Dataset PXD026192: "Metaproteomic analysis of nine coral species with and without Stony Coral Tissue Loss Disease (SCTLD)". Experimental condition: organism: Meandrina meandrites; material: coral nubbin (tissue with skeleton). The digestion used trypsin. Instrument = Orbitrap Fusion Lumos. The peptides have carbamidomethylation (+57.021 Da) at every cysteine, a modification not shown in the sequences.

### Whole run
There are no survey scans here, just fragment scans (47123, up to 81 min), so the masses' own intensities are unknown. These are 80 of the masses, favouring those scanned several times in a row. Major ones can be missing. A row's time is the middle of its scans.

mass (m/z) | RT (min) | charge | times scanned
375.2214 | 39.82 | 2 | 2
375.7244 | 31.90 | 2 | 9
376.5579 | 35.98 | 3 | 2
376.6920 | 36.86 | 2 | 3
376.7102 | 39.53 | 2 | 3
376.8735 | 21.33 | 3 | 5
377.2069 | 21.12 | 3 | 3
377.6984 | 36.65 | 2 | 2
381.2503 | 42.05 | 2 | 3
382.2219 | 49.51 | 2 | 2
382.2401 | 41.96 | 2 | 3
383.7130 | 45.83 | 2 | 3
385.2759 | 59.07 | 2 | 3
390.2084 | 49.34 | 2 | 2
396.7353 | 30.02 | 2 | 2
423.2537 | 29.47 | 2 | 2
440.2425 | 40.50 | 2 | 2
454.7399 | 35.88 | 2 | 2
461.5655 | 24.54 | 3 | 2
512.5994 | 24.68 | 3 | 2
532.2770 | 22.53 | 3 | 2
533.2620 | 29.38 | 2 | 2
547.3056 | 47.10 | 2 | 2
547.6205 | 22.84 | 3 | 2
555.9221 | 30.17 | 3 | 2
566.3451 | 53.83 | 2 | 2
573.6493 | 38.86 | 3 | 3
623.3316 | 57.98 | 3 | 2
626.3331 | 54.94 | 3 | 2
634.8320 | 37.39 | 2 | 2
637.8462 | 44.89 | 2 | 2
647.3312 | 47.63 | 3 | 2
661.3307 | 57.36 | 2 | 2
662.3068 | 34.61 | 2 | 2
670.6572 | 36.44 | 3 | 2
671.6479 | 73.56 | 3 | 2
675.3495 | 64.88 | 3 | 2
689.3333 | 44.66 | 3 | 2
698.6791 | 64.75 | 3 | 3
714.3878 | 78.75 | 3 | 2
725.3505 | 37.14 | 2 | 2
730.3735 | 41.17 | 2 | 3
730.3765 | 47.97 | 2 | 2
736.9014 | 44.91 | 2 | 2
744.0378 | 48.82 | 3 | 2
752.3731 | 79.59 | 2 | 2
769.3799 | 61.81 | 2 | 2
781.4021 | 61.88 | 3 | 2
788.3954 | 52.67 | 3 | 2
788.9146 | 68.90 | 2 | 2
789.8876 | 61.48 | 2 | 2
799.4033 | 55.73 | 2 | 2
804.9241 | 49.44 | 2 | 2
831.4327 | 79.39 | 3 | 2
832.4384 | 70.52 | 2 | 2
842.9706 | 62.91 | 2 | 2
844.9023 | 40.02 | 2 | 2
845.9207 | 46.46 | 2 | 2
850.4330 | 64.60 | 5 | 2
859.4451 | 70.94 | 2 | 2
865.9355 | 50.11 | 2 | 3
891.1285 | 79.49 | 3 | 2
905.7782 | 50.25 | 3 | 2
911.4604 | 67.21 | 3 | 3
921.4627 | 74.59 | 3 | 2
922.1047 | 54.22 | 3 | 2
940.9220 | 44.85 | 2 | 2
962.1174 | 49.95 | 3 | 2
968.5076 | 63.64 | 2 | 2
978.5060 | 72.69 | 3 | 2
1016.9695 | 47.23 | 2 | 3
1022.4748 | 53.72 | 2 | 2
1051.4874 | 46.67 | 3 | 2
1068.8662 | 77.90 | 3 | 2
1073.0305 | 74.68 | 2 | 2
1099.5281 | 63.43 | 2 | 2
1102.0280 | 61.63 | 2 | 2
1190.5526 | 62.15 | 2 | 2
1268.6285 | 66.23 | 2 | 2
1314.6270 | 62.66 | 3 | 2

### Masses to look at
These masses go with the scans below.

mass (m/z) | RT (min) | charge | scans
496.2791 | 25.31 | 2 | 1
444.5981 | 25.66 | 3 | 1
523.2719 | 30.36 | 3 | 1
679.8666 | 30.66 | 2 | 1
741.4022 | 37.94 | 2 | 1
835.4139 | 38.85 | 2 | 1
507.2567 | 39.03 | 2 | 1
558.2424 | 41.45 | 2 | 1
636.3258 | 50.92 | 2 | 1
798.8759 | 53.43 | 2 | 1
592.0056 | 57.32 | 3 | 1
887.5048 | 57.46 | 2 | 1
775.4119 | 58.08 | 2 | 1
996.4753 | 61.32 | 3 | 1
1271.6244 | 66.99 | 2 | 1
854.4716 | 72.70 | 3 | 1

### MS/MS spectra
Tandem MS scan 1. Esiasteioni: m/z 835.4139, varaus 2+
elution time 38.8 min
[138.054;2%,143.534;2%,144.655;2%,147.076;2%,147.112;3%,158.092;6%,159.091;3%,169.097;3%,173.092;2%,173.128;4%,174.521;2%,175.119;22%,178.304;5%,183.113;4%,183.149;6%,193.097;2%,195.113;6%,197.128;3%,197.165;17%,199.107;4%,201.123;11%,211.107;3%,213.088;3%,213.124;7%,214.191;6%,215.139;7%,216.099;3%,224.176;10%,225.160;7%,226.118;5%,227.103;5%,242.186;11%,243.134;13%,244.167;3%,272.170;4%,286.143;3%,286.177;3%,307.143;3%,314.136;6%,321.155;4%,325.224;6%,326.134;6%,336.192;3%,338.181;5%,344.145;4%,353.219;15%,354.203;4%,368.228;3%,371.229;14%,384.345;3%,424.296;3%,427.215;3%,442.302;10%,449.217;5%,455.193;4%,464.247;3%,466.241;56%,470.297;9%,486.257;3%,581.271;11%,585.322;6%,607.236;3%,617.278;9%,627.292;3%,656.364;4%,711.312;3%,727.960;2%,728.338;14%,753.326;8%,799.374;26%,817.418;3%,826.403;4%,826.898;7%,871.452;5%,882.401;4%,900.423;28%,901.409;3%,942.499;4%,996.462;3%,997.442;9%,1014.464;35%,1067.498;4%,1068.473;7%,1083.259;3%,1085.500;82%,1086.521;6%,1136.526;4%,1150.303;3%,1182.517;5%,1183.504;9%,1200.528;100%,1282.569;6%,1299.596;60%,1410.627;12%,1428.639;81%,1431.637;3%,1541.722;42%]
Best candidate: KLEVDANTAFDQYR
Certainty: firm, 99%
Peak identities: [(1200.528, "y10"), (1085.500, "y9"), (1428.639, "y12"), (1299.596, "y11"), (466.241, "y3"), (1541.722, "y13"), (1014.464, "y8"), (900.423, "y7"), (799.374, "y6"), (175.119, "y1"), (353.219, "b3-18"), (728.338, "y5"), (371.229, "b3"), (243.134, "int(LE)"), (1410.627, "y12-18"), (242.186, "b2"), (581.271, "y4"), (442.302, "a4"), (224.176, "b2-18"), (997.442, "y8-17"), (470.297, "b4"), (1183.504, "y10-17"), (826.898, "precursor-17(2+)"), (215.139, "int(LE-28)"), (1068.473, "y9-17"), (225.160, "b2-17"), (158.092, "y1-17"), (1282.569, "y11-17"), (585.322, "b5"), (326.134, "int(EVD-18)"), (214.191, "a2"), (449.217, "y3-17"), (1182.517, "y10-18"), (338.181, "y2"), (871.452, "b8"), (826.403, "precursor-18(2+)"), (354.203, "b3-17"), (321.155, "y2-17"), (1067.498, "y9-18"), (344.145, "int(EVD)"), (656.364, "b6"), (711.312, "y5-17"), (996.462, "y8-18"), (216.099, "int(NT)"), (173.092, "int(TA)")]

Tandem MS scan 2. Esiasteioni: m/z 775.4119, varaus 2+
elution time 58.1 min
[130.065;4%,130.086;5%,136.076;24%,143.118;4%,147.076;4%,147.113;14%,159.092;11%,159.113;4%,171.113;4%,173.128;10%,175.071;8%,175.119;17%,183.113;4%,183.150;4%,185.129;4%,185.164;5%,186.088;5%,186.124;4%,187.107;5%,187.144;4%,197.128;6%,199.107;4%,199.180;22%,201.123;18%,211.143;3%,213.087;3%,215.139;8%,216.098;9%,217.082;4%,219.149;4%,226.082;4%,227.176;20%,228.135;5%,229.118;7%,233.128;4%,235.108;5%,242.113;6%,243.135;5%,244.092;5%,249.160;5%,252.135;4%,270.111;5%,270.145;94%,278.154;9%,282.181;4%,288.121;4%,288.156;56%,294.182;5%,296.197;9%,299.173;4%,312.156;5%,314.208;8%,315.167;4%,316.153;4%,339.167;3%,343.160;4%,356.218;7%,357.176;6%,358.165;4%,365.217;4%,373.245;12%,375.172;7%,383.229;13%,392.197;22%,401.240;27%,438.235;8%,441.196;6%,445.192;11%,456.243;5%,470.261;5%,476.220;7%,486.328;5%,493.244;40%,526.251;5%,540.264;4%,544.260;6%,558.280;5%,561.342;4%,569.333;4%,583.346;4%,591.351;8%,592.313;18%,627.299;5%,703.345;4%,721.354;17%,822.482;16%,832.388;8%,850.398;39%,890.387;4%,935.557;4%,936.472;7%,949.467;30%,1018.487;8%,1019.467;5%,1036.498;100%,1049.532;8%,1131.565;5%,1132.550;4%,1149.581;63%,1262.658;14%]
Best candidate: SSLLLSVEEVTNMK
Certainty: firm, 99%
Peak identities: [(1036.498, "y9"), (270.145, "b3-18"), (1149.581, "y10"), (288.156, "b3"), (493.244, "y4"), (850.398, "y7"), (949.467, "y8"), (401.240, "b4"), (199.180, "int(LL-28)"), (392.197, "y3"), (227.176, "int(LL)"), (201.123, "int(SL)"), (592.313, "y5"), (721.354, "y6"), (1262.658, "y11"), (147.113, "y1"), (383.229, "b4-18"), (373.245, "a4"), (445.192, "int(SVEE)"), (173.128, "int(SL-28)"), (278.154, "y2"), (216.098, "int(TN)"), (296.197, "int(SLL-18)"), (175.071, "b2"), (1018.487, "y9-18"), (314.208, "int(SLL)"), (832.388, "y7-18"), (375.172, "y3-17"), (476.220, "y4-17"), (229.118, "int(VE)"), (187.107, "int(SV)"), (1131.565, "y10-18"), (130.086, "y1-17"), (1019.467, "y9-17"), (159.113, "int(SV-28)"), (315.167, "int(VTN)"), (316.153, "int(SVE)"), (183.113, "int(SL-18)"), (147.076, "a2"), (703.345, "y6-18"), (1132.550, "y10-17"), (583.346, "b6-18")]

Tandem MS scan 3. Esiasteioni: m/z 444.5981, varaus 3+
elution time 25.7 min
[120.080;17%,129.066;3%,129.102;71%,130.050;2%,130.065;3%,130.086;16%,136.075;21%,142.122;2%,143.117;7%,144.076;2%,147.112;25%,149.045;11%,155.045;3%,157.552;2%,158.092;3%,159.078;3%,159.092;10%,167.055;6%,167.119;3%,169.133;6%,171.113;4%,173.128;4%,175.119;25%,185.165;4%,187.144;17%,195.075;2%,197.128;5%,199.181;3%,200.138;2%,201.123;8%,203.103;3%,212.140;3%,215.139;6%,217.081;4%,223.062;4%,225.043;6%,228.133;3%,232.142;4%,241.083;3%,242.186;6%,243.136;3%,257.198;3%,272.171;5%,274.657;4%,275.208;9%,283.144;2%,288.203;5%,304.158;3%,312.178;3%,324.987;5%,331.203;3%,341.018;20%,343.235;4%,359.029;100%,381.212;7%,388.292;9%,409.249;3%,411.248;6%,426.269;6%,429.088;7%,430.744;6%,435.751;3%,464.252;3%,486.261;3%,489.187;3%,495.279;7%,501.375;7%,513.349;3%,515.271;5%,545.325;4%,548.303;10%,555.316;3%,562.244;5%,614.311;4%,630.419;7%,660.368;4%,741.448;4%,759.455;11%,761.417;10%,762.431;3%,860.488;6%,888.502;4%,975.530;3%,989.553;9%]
Best candidate: KTITEEELLKK
Certainty: firm, 99%
Peak identities: [(129.102, "y1-18"), (147.112, "y1"), (130.086, "y1-17"), (759.455, "y6"), (989.553, "y8"), (275.208, "y2"), (388.292, "y3"), (501.375, "y4"), (495.279, "y8(2+)"), (630.419, "y5"), (426.269, "b4-18"), (741.448, "y6-18"), (888.502, "y7"), (343.235, "b3"), (435.751, "y7-18(2+)"), (257.198, "y2-18"), (212.140, "b2-18"), (555.316, "b5-18")]

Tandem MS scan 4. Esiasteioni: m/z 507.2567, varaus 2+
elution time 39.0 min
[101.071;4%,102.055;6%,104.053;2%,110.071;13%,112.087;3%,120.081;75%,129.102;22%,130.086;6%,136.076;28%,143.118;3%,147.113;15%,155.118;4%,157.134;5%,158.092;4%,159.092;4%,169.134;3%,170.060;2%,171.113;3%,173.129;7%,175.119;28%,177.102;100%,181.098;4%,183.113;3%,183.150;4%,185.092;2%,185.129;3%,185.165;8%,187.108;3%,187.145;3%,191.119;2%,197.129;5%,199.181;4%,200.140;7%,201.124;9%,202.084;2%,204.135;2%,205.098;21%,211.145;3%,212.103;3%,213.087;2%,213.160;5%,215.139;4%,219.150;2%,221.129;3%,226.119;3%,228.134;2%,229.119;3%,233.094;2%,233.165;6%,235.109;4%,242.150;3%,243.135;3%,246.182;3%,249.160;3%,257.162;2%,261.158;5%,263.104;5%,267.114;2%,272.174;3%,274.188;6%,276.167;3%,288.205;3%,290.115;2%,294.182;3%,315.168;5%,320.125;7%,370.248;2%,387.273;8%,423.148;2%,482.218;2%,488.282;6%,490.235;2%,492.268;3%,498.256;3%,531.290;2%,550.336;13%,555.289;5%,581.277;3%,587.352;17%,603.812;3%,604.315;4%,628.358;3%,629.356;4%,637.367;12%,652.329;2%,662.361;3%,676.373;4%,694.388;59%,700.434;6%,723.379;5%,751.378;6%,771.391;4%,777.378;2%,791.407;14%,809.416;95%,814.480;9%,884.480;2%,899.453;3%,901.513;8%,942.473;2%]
Best candidate: GFDGSYLVR
Certainty: firm, 99%
Peak identities: [(177.102, "a2"), (809.416, "y7"), (120.081, "Imm-F"), (694.388, "y6"), (175.119, "y1"), (136.076, "Imm-Y"), (205.098, "b2"), (791.407, "y7-18"), (550.336, "y4"), (637.367, "y5"), (185.165, "int(LV-28)"), (387.273, "y3"), (320.125, "b3"), (274.188, "y2"), (213.160, "int(LV)"), (263.104, "int(FD)"), (676.373, "y6-18"), (235.109, "int(FD-28)"), (158.092, "y1-17"), (498.256, "precursor-18(2+)"), (112.087, "Imm-R-17"), (370.248, "y3-17"), (257.162, "y2-17")]

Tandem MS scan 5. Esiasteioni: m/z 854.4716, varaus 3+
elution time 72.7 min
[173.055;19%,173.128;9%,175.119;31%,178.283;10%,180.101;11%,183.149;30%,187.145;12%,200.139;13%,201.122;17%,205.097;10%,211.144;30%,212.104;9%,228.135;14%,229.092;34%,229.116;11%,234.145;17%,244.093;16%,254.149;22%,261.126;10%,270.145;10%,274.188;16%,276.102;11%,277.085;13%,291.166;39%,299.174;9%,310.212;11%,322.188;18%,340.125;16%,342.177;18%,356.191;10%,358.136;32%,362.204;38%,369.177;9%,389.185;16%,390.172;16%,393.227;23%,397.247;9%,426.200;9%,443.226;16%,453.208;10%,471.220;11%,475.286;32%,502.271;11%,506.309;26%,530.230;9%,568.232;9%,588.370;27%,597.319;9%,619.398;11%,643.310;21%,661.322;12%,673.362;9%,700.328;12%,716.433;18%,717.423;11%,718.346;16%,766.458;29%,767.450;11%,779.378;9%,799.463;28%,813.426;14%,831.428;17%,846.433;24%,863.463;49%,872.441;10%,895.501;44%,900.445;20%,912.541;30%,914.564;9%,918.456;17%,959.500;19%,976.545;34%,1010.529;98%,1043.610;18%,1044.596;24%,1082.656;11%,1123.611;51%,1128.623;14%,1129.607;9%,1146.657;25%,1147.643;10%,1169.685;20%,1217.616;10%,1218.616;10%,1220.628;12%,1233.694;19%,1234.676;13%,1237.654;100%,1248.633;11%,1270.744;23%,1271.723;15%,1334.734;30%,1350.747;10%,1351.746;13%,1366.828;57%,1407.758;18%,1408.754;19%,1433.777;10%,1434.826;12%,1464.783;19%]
Best candidate: GTLM[+15.9949]ELGISPIVTSGLIM[+15.9949]QLLAGSK
Certainty: firm, 99%
Peak identities: [(863.463, "y8"), (291.166, "y3"), (362.204, "y4"), (976.545, "y9"), (475.286, "y5"), (1334.734, "y13"), (799.463, "y8-64"), (588.370, "y6"), (1146.657, "y11"), (846.433, "y8-17"), (1270.744, "y13-64"), (254.149, "b3-18"), (643.310, "b6-18"), (1169.685, "y12-64"), (900.445, "b9-18"), (1233.694, "y12"), (716.433, "y7"), (918.456, "b9"), (831.428, "b8"), (234.145, "y2"), (389.185, "int(IM[+15.9949]Q)"), (718.346, "b7"), (390.172, "int(LM[+15.9949]E)"), (813.426, "b8-18"), (1351.746, "b14-64"), (661.322, "b6"), (700.328, "b7-18"), (310.212, "int(PIV)"), (502.271, "int(LIM[+15.9949]Q)"), (1082.656, "y11-64"), (530.230, "b5-18"), (397.247, "int(SPIV)")]

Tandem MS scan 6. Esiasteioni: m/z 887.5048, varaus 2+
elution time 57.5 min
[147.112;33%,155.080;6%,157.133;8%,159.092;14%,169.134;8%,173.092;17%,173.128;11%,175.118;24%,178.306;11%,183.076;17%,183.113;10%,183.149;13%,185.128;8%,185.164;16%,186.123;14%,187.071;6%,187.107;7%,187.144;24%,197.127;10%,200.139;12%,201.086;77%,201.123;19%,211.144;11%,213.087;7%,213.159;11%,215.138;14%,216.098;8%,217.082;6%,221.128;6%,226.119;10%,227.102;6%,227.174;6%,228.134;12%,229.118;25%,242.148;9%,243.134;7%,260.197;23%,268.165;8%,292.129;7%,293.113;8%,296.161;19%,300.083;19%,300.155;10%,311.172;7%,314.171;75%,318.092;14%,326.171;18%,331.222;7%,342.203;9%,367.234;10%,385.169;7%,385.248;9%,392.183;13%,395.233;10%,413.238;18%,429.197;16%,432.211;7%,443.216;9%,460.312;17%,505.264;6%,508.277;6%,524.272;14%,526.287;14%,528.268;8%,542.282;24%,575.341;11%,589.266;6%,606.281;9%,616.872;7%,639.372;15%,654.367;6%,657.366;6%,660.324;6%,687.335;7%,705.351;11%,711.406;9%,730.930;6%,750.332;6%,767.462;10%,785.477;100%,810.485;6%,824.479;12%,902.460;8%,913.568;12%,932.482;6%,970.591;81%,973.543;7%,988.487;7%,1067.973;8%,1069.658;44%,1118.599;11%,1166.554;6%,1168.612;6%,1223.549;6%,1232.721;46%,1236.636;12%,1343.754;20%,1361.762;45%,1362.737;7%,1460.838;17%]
Best candidate: EALVEYVGKPLDSLLK
Certainty: firm, 99%
Peak identities: [(785.477, "y7"), (970.591, "y9"), (201.086, "b2"), (314.171, "b3"), (1232.721, "y11"), (1361.762, "y12"), (1069.658, "y10"), (147.112, "y1"), (229.118, "int(VE)"), (542.282, "b5"), (260.197, "y2"), (1343.754, "y12-18"), (296.161, "b3-18"), (201.123, "int(SL)"), (413.238, "b4"), (326.171, "int(PLD)"), (173.092, "a2"), (1460.838, "y13"), (460.312, "y4"), (183.076, "b2-18"), (185.164, "int(LV-28)"), (639.372, "int(PLDSLL)"), (526.287, "int(PLDSL)"), (186.123, "int(GK)"), (524.272, "b5-18"), (183.149, "int(PL-28)"), (392.183, "int(VEY)"), (913.568, "y8"), (575.341, "y5"), (211.144, "int(PL)"), (173.128, "int(SL-28)"), (213.159, "int(LV)"), (705.351, "b6"), (395.233, "b4-18"), (767.462, "y7-18"), (183.113, "int(SL-18)"), (342.203, "int(LVE)"), (157.133, "int(AL-28)"), (185.128, "int(AL)"), (293.113, "int(EY)"), (616.872, "y11(2+)"), (687.335, "b6-18"), (227.174, "int(LL)"), (730.930, "y13(2+)"), (505.264, "int(LVEY)")]

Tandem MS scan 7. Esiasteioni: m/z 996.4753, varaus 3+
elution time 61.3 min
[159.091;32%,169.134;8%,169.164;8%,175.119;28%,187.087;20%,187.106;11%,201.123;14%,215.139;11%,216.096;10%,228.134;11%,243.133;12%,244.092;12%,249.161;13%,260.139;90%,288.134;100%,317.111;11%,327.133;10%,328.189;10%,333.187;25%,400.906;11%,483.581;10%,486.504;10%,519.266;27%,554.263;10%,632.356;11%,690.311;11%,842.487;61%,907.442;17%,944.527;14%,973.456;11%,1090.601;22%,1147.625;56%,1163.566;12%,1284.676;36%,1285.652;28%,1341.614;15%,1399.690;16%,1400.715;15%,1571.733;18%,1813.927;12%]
Best candidate: TWLENTSNDLNQGDDHGFTPLLWSAR
Certainty: good, 90%
Peak identities: [(288.134, "b2"), (260.139, "y4(2+)"), (842.487, "y7"), (1147.625, "y10"), (1284.676, "y11"), (159.091, "Imm-W"), (175.119, "y1"), (519.266, "y4"), (333.187, "y3"), (1090.601, "y9"), (1571.733, "y14"), (907.442, "y16(2+)"), (1399.690, "y12"), (1341.614, "y24-18(2+)"), (243.133, "int(LE)"), (244.092, "int(EN)"), (215.139, "int(LE-28)"), (317.111, "int(SND)"), (632.356, "y5"), (228.134, "int(LN)"), (216.096, "int(NT)")]

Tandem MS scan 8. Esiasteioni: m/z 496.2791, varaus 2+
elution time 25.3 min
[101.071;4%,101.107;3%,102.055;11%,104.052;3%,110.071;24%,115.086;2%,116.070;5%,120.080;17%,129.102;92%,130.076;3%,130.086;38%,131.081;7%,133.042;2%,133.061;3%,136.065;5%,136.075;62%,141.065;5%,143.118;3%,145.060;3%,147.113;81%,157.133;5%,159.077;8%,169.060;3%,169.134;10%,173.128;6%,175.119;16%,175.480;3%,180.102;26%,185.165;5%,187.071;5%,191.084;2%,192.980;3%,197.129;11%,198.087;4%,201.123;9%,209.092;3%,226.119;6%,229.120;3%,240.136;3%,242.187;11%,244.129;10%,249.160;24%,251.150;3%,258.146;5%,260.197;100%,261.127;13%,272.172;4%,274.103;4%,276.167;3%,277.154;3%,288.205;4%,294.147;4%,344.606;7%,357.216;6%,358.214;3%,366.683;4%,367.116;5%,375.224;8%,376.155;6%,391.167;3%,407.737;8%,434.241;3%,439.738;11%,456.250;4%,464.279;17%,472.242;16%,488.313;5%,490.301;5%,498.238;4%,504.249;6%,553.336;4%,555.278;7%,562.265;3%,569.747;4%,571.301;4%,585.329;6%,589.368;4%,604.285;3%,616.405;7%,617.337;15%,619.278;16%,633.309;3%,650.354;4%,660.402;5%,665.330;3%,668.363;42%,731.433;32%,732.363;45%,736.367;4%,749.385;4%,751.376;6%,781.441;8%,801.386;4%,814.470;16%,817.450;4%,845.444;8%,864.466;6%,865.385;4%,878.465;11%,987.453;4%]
Best candidate: LM[+15.9949]KDIDIK
Certainty: fair, 80%
Peak identities: [(260.197, "y2"), (129.102, "y1-18"), (147.113, "y1"), (732.363, "b6"), (668.363, "b6-64"), (130.086, "y1-17"), (731.433, "y6"), (464.279, "precursor-64(2+)"), (814.470, "y7-64"), (472.242, "int(KDID)"), (617.337, "b5"), (261.127, "b2"), (878.465, "y7"), (439.738, "y7(2+)"), (242.187, "y2-18"), (197.129, "b2-64"), (845.444, "b7"), (375.224, "y3"), (407.737, "y7-64(2+)"), (357.216, "y3-18"), (585.329, "y5-18"), (504.249, "b4"), (488.313, "y4"), (817.450, "a7"), (553.336, "b5-64"), (366.683, "b6(2+)"), (391.167, "int(M[+15.9949]KD)"), (101.107, "Imm-K"), (104.052, "Imm-M")]

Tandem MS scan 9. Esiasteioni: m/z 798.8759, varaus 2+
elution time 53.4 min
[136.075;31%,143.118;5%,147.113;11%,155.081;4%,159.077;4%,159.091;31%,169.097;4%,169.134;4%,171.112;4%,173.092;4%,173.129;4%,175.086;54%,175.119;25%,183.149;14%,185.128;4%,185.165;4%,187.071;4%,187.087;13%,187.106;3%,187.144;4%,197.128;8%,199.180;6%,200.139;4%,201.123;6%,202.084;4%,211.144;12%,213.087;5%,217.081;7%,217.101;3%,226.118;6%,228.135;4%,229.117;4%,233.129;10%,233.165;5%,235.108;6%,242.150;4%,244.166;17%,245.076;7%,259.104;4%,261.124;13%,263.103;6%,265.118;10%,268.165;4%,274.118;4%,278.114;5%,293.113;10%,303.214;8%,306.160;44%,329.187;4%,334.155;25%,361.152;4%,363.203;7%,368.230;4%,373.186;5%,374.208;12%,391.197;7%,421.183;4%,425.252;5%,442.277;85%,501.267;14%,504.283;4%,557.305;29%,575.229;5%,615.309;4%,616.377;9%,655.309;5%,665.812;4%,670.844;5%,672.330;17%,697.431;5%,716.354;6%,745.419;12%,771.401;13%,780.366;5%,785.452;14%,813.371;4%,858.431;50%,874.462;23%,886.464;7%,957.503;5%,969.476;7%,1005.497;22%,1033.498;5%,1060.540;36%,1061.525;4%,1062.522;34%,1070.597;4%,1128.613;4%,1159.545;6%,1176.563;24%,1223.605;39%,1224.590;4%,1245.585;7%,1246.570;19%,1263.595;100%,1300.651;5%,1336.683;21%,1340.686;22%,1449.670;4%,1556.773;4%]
Best candidate: FWSNGFSVDDGPLR
Certainty: firm, 99%
Peak identities: [(1263.595, "y12"), (442.277, "y4"), (858.431, "y8"), (306.160, "a2"), (1062.522, "y10"), (159.091, "Imm-W"), (557.305, "y5"), (334.155, "b2"), (175.119, "y1"), (1176.563, "y11"), (1005.497, "y9"), (1246.570, "y12-17"), (672.330, "y6"), (183.149, "int(PL-28)"), (771.401, "y7"), (211.144, "int(PL)"), (1245.585, "y12-18"), (391.197, "int(GFSV)"), (235.108, "int(FS)"), (1159.545, "y11-17"), (655.309, "y6-17"), (575.229, "b5-17"), (425.252, "y4-17"), (421.183, "b3"), (274.118, "int(WS)"), (202.084, "int(SN)"), (169.097, "int(SV-18)"), (155.081, "int(GP)"), (259.104, "int(SNG)"), (1449.670, "y13"), (268.165, "int(GPL)"), (368.230, "y3-17"), (187.106, "int(SV)")]

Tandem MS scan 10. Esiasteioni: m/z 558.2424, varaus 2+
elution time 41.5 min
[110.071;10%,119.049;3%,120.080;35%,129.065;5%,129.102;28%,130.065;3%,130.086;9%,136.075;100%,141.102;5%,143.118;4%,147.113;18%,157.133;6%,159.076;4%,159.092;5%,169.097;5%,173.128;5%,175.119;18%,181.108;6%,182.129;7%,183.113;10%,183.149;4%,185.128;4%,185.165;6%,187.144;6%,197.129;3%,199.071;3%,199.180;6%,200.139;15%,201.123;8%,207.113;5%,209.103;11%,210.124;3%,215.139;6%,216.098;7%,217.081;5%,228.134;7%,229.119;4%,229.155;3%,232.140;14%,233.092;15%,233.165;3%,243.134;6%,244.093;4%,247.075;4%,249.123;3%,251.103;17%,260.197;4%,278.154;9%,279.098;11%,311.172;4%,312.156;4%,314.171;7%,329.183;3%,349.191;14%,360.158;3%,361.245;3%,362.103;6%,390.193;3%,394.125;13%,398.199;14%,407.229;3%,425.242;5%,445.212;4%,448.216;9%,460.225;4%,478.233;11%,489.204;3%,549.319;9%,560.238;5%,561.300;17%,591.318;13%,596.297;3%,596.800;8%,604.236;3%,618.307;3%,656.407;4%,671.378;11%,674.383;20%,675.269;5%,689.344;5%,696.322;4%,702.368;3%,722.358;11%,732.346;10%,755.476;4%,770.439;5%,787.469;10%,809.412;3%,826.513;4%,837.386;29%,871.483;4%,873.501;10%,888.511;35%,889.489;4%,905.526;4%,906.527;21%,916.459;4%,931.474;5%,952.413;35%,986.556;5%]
Best candidate: YDDMLEAMK
Certainty: firm, 99%
Peak identities: [(136.075, "Imm-Y"), (952.413, "y8"), (837.386, "y7"), (129.102, "y1-18"), (147.113, "y1"), (251.103, "a2"), (349.191, "y3"), (394.125, "b3"), (591.318, "y5"), (478.233, "y4"), (279.098, "b2"), (722.358, "y6"), (278.154, "y2"), (130.086, "y1-17"), (314.171, "int(LEA)"), (362.103, "int(DDM)"), (460.225, "y4-18"), (445.212, "int(MLEA)"), (489.204, "int(DMLE)"), (360.158, "int(DML)")]

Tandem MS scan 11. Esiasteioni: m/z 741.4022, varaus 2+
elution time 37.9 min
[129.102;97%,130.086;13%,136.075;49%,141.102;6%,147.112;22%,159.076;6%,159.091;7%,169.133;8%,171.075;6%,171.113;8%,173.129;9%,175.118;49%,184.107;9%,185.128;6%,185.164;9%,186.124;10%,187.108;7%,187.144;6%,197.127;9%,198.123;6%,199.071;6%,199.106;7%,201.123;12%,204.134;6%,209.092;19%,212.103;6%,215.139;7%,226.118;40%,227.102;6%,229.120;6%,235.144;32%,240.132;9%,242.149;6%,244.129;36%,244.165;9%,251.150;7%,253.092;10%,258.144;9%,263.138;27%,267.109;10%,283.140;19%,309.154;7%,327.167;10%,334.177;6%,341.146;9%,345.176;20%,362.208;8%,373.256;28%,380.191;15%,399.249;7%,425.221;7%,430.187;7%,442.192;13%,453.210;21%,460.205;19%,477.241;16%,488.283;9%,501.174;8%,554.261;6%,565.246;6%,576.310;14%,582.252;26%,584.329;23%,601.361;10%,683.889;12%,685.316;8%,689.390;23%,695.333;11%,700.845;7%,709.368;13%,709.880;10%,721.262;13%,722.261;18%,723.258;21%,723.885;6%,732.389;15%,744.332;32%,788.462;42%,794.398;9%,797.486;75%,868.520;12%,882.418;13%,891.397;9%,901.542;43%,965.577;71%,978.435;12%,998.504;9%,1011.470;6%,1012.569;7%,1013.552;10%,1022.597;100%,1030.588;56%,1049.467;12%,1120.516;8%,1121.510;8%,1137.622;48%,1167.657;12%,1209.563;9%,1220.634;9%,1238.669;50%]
Best candidate: DKTDGPAPVIDVVR
Certainty: firm, 99%
Peak identities: [(1022.597, "y10"), (797.486, "y7"), (965.577, "y9"), (1238.669, "y12"), (175.118, "y1"), (1137.622, "y11"), (226.118, "b2-18"), (244.129, "b2"), (373.256, "y3"), (345.176, "b3"), (460.205, "b4"), (732.389, "precursor-18(2+)"), (442.192, "b4-18"), (868.520, "y8"), (683.889, "y13(2+)"), (601.361, "y5"), (327.167, "b3-18"), (341.146, "int(DGPA)"), (488.283, "y4"), (685.316, "b7"), (399.249, "y7(2+)"), (227.102, "b2-17")]

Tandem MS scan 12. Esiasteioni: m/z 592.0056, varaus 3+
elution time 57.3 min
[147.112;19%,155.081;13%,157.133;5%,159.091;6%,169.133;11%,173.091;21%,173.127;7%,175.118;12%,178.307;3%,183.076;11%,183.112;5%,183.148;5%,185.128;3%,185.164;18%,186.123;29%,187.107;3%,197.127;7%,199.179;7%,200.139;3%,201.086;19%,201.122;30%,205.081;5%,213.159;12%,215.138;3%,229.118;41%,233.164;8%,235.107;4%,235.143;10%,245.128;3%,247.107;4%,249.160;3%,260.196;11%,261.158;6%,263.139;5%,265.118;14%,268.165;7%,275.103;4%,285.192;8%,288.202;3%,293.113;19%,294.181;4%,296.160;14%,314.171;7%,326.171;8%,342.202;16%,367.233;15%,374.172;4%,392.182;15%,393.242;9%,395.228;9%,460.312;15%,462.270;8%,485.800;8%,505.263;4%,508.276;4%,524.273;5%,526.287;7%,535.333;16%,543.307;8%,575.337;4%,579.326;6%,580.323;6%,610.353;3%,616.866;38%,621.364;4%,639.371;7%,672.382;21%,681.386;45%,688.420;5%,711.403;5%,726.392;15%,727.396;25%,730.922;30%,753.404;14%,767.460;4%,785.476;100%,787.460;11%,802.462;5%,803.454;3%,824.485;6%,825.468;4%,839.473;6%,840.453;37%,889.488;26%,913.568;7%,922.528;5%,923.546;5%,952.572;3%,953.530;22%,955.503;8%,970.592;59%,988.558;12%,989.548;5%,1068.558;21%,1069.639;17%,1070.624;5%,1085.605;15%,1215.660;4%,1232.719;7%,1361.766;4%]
Same neutral mass as scan 6, at another charge and at about the same time. Shared peaks include that scan's y5, y7, y8, y9, y11, y11(2+), y12 and y13(2+).
Best candidate: EALVEYVGKPLDSLLK
Certainty: firm, 99%
Peak identities: [(785.476, "y7"), (970.592, "y9"), (681.386, "y12(2+)"), (229.118, "int(VE)"), (616.866, "y11(2+)"), (730.922, "y13(2+)"), (201.122, "int(SL)"), (186.123, "int(GK)"), (1068.558, "b10-18"), (672.382, "y12-18(2+)"), (173.091, "a2"), (147.112, "y1"), (201.086, "b2"), (293.113, "int(EY)"), (185.164, "int(LV-28)"), (535.333, "y10(2+)"), (342.202, "int(LVE)"), (392.182, "int(VEY)"), (460.312, "y4"), (265.118, "int(EY-28)"), (296.160, "b3-18"), (213.159, "int(LV)"), (183.076, "b2-18"), (260.196, "y2"), (787.460, "y14(2+)"), (235.143, "int(YV-28)"), (393.242, "y7(2+)"), (395.228, "b4-18"), (326.171, "int(PLD)"), (285.192, "int(VGK)"), (485.800, "y9(2+)"), (913.568, "y8"), (314.171, "b3"), (173.127, "int(SL-28)"), (639.371, "int(PLDSLL)"), (526.287, "int(PLDSL)"), (1232.719, "y11"), (157.133, "int(AL-28)"), (524.273, "b5-18"), (263.139, "int(YV)"), (688.420, "y6"), (183.112, "int(SL-18)"), (374.172, "int(VEY-18)"), (505.263, "int(LVEY)"), (575.337, "y5"), (767.460, "y7-18"), (275.103, "int(EY-18)"), (1361.766, "y12"), (185.128, "int(AL)"), (952.572, "y9-18")]

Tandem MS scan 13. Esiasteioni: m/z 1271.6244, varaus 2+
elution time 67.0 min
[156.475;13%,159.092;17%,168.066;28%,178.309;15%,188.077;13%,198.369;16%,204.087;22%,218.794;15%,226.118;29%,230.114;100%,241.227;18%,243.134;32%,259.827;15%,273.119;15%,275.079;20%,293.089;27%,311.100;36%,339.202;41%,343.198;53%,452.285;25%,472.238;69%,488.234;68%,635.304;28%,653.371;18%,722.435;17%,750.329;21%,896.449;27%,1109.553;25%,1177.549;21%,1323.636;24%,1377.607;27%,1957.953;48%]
Best candidate: TQLEIPQLLEAEDVNVDFPDEK
Certainty: good, 90%
Peak identities: [(230.114, "b2"), (472.238, "b4"), (488.234, "y4"), (343.198, "b3"), (1957.953, "y17"), (339.202, "int(IPQ)"), (243.134, "int(LE)"), (226.118, "int(PQ)"), (635.304, "y5"), (1377.607, "y12"), (452.285, "int(IPQL)"), (750.329, "y6"), (1177.549, "y10")]

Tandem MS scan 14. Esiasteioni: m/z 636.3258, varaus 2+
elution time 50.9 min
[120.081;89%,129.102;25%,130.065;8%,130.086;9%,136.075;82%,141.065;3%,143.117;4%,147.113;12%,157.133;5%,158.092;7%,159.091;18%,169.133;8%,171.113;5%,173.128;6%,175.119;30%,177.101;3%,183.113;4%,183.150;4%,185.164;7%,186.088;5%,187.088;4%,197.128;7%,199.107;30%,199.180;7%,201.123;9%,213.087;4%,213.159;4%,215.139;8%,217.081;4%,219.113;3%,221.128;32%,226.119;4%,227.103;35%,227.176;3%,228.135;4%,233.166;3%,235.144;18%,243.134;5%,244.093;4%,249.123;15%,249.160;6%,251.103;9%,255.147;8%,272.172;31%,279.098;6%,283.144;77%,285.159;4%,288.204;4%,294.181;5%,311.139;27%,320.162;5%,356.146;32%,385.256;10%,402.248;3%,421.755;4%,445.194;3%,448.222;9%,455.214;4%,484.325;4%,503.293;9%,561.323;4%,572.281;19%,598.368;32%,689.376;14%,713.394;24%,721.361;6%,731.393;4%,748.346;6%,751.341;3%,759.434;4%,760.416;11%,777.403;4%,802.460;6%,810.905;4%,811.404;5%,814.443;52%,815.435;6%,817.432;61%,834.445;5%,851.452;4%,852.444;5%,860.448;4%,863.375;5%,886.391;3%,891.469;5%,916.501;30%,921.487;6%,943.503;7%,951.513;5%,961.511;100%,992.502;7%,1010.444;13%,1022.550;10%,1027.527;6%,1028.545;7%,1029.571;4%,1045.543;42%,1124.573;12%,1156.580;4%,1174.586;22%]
Best candidate: FYFTDNVIPR
Certainty: firm, 99%
Peak identities: [(961.511, "y8"), (120.081, "Imm-F"), (136.075, "Imm-Y"), (283.144, "a2"), (814.443, "y7"), (221.128, "int(FT-28)"), (598.368, "y5"), (272.172, "y2"), (175.119, "y1"), (311.139, "b2"), (713.394, "y6"), (249.123, "int(FT)"), (1124.573, "y9"), (385.256, "y3"), (255.147, "y2-17"), (185.164, "int(VI-28)"), (158.092, "y1-17"), (943.503, "y8-18"), (213.159, "int(VI)"), (484.325, "y4"), (217.081, "int(TD)")]

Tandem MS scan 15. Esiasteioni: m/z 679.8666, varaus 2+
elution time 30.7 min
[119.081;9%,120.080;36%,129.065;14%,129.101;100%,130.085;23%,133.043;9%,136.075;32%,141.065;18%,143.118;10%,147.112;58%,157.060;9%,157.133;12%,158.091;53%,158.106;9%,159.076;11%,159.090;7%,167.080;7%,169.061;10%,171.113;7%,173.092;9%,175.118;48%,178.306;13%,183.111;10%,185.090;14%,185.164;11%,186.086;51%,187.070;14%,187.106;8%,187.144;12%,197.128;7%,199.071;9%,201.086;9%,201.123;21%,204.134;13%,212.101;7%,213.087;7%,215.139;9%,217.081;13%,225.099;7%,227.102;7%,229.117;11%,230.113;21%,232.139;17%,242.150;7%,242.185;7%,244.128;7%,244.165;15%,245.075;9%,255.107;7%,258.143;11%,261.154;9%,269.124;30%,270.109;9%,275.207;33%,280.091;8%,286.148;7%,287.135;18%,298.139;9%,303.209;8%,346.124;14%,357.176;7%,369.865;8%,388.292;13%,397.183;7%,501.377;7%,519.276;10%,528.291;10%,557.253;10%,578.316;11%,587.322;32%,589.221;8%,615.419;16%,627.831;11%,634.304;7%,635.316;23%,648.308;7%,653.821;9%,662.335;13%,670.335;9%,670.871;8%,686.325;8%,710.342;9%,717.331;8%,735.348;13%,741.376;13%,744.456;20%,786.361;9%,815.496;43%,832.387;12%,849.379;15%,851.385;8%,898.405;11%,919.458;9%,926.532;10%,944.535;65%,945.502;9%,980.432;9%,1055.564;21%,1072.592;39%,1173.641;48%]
Best candidate: NATQEAENLIKK
Certainty: firm, 99%
Peak identities: [(129.101, "y1-18"), (944.535, "y8"), (147.112, "y1"), (158.091, "a2"), (186.086, "b2"), (1173.641, "y10"), (815.496, "y7"), (1072.592, "y9"), (275.207, "y2"), (587.322, "y10(2+)"), (269.124, "b3-18"), (130.085, "y1-17"), (1055.564, "y9-17"), (744.456, "y6"), (287.135, "b3"), (615.419, "y5"), (388.292, "y3"), (578.316, "y10-18(2+)"), (528.291, "y9-17(2+)"), (169.061, "b2-17"), (926.532, "y8-18"), (270.109, "b3-17"), (501.377, "y4"), (397.183, "b4-18"), (357.176, "int(ENL)")]

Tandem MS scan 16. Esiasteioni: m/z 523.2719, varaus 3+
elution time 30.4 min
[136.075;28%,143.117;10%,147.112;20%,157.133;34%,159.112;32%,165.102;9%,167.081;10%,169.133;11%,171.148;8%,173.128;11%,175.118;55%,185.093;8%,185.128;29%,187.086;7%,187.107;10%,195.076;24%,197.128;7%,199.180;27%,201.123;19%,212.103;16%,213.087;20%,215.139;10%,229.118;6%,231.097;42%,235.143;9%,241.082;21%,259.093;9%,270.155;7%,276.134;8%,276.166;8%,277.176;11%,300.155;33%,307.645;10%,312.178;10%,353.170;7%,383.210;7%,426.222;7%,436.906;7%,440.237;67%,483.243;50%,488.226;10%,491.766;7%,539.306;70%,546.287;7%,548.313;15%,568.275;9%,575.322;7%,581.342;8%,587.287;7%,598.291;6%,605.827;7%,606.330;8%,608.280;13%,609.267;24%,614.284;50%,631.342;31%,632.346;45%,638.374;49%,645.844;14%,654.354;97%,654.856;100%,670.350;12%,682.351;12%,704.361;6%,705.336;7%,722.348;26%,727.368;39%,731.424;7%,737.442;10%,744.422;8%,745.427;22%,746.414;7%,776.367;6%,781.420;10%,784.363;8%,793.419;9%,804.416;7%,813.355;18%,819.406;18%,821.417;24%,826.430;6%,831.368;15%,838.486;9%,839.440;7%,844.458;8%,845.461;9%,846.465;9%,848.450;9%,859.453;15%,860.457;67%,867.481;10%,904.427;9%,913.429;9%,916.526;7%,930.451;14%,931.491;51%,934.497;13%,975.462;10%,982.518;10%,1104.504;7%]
Best candidate: NPNPSGYTVVVGAHR
Certainty: firm, 99%
Peak identities: [(539.306, "y5"), (440.237, "y4"), (175.118, "y1"), (638.374, "y6"), (136.075, "Imm-Y"), (195.076, "b2-17"), (813.355, "b8-18"), (212.103, "b2"), (831.368, "b8"), (670.350, "y13-17(2+)"), (312.178, "y2"), (737.442, "y7"), (838.486, "y8"), (383.210, "y3"), (270.155, "y5(2+)")]

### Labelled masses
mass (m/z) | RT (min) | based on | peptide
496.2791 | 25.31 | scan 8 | LM[+15.9949]KDIDIK (uncertain)
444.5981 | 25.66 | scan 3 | KTITEEELLKK
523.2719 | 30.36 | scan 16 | NPNPSGYTVVVGAHR
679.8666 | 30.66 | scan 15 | NATQEAENLIKK
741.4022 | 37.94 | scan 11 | DKTDGPAPVIDVVR
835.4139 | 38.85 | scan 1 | KLEVDANTAFDQYR
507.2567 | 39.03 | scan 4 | GFDGSYLVR
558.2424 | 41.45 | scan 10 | YDDMLEAMK
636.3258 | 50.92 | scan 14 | FYFTDNVIPR
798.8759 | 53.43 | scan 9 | FWSNGFSVDDGPLR
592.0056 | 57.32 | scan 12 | EALVEYVGKPLDSLLK
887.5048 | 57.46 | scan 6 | EALVEYVGKPLDSLLK
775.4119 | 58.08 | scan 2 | SSLLLSVEEVTNMK
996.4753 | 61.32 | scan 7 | TWLENTSNDLNQGDDHGFTPLLWSAR
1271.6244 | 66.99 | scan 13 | TQLEIPQLLEAEDVNVDFPDEK
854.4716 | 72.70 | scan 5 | GTLM[+15.9949]ELGISPIVTSGLIM[+15.9949]QLLAGSK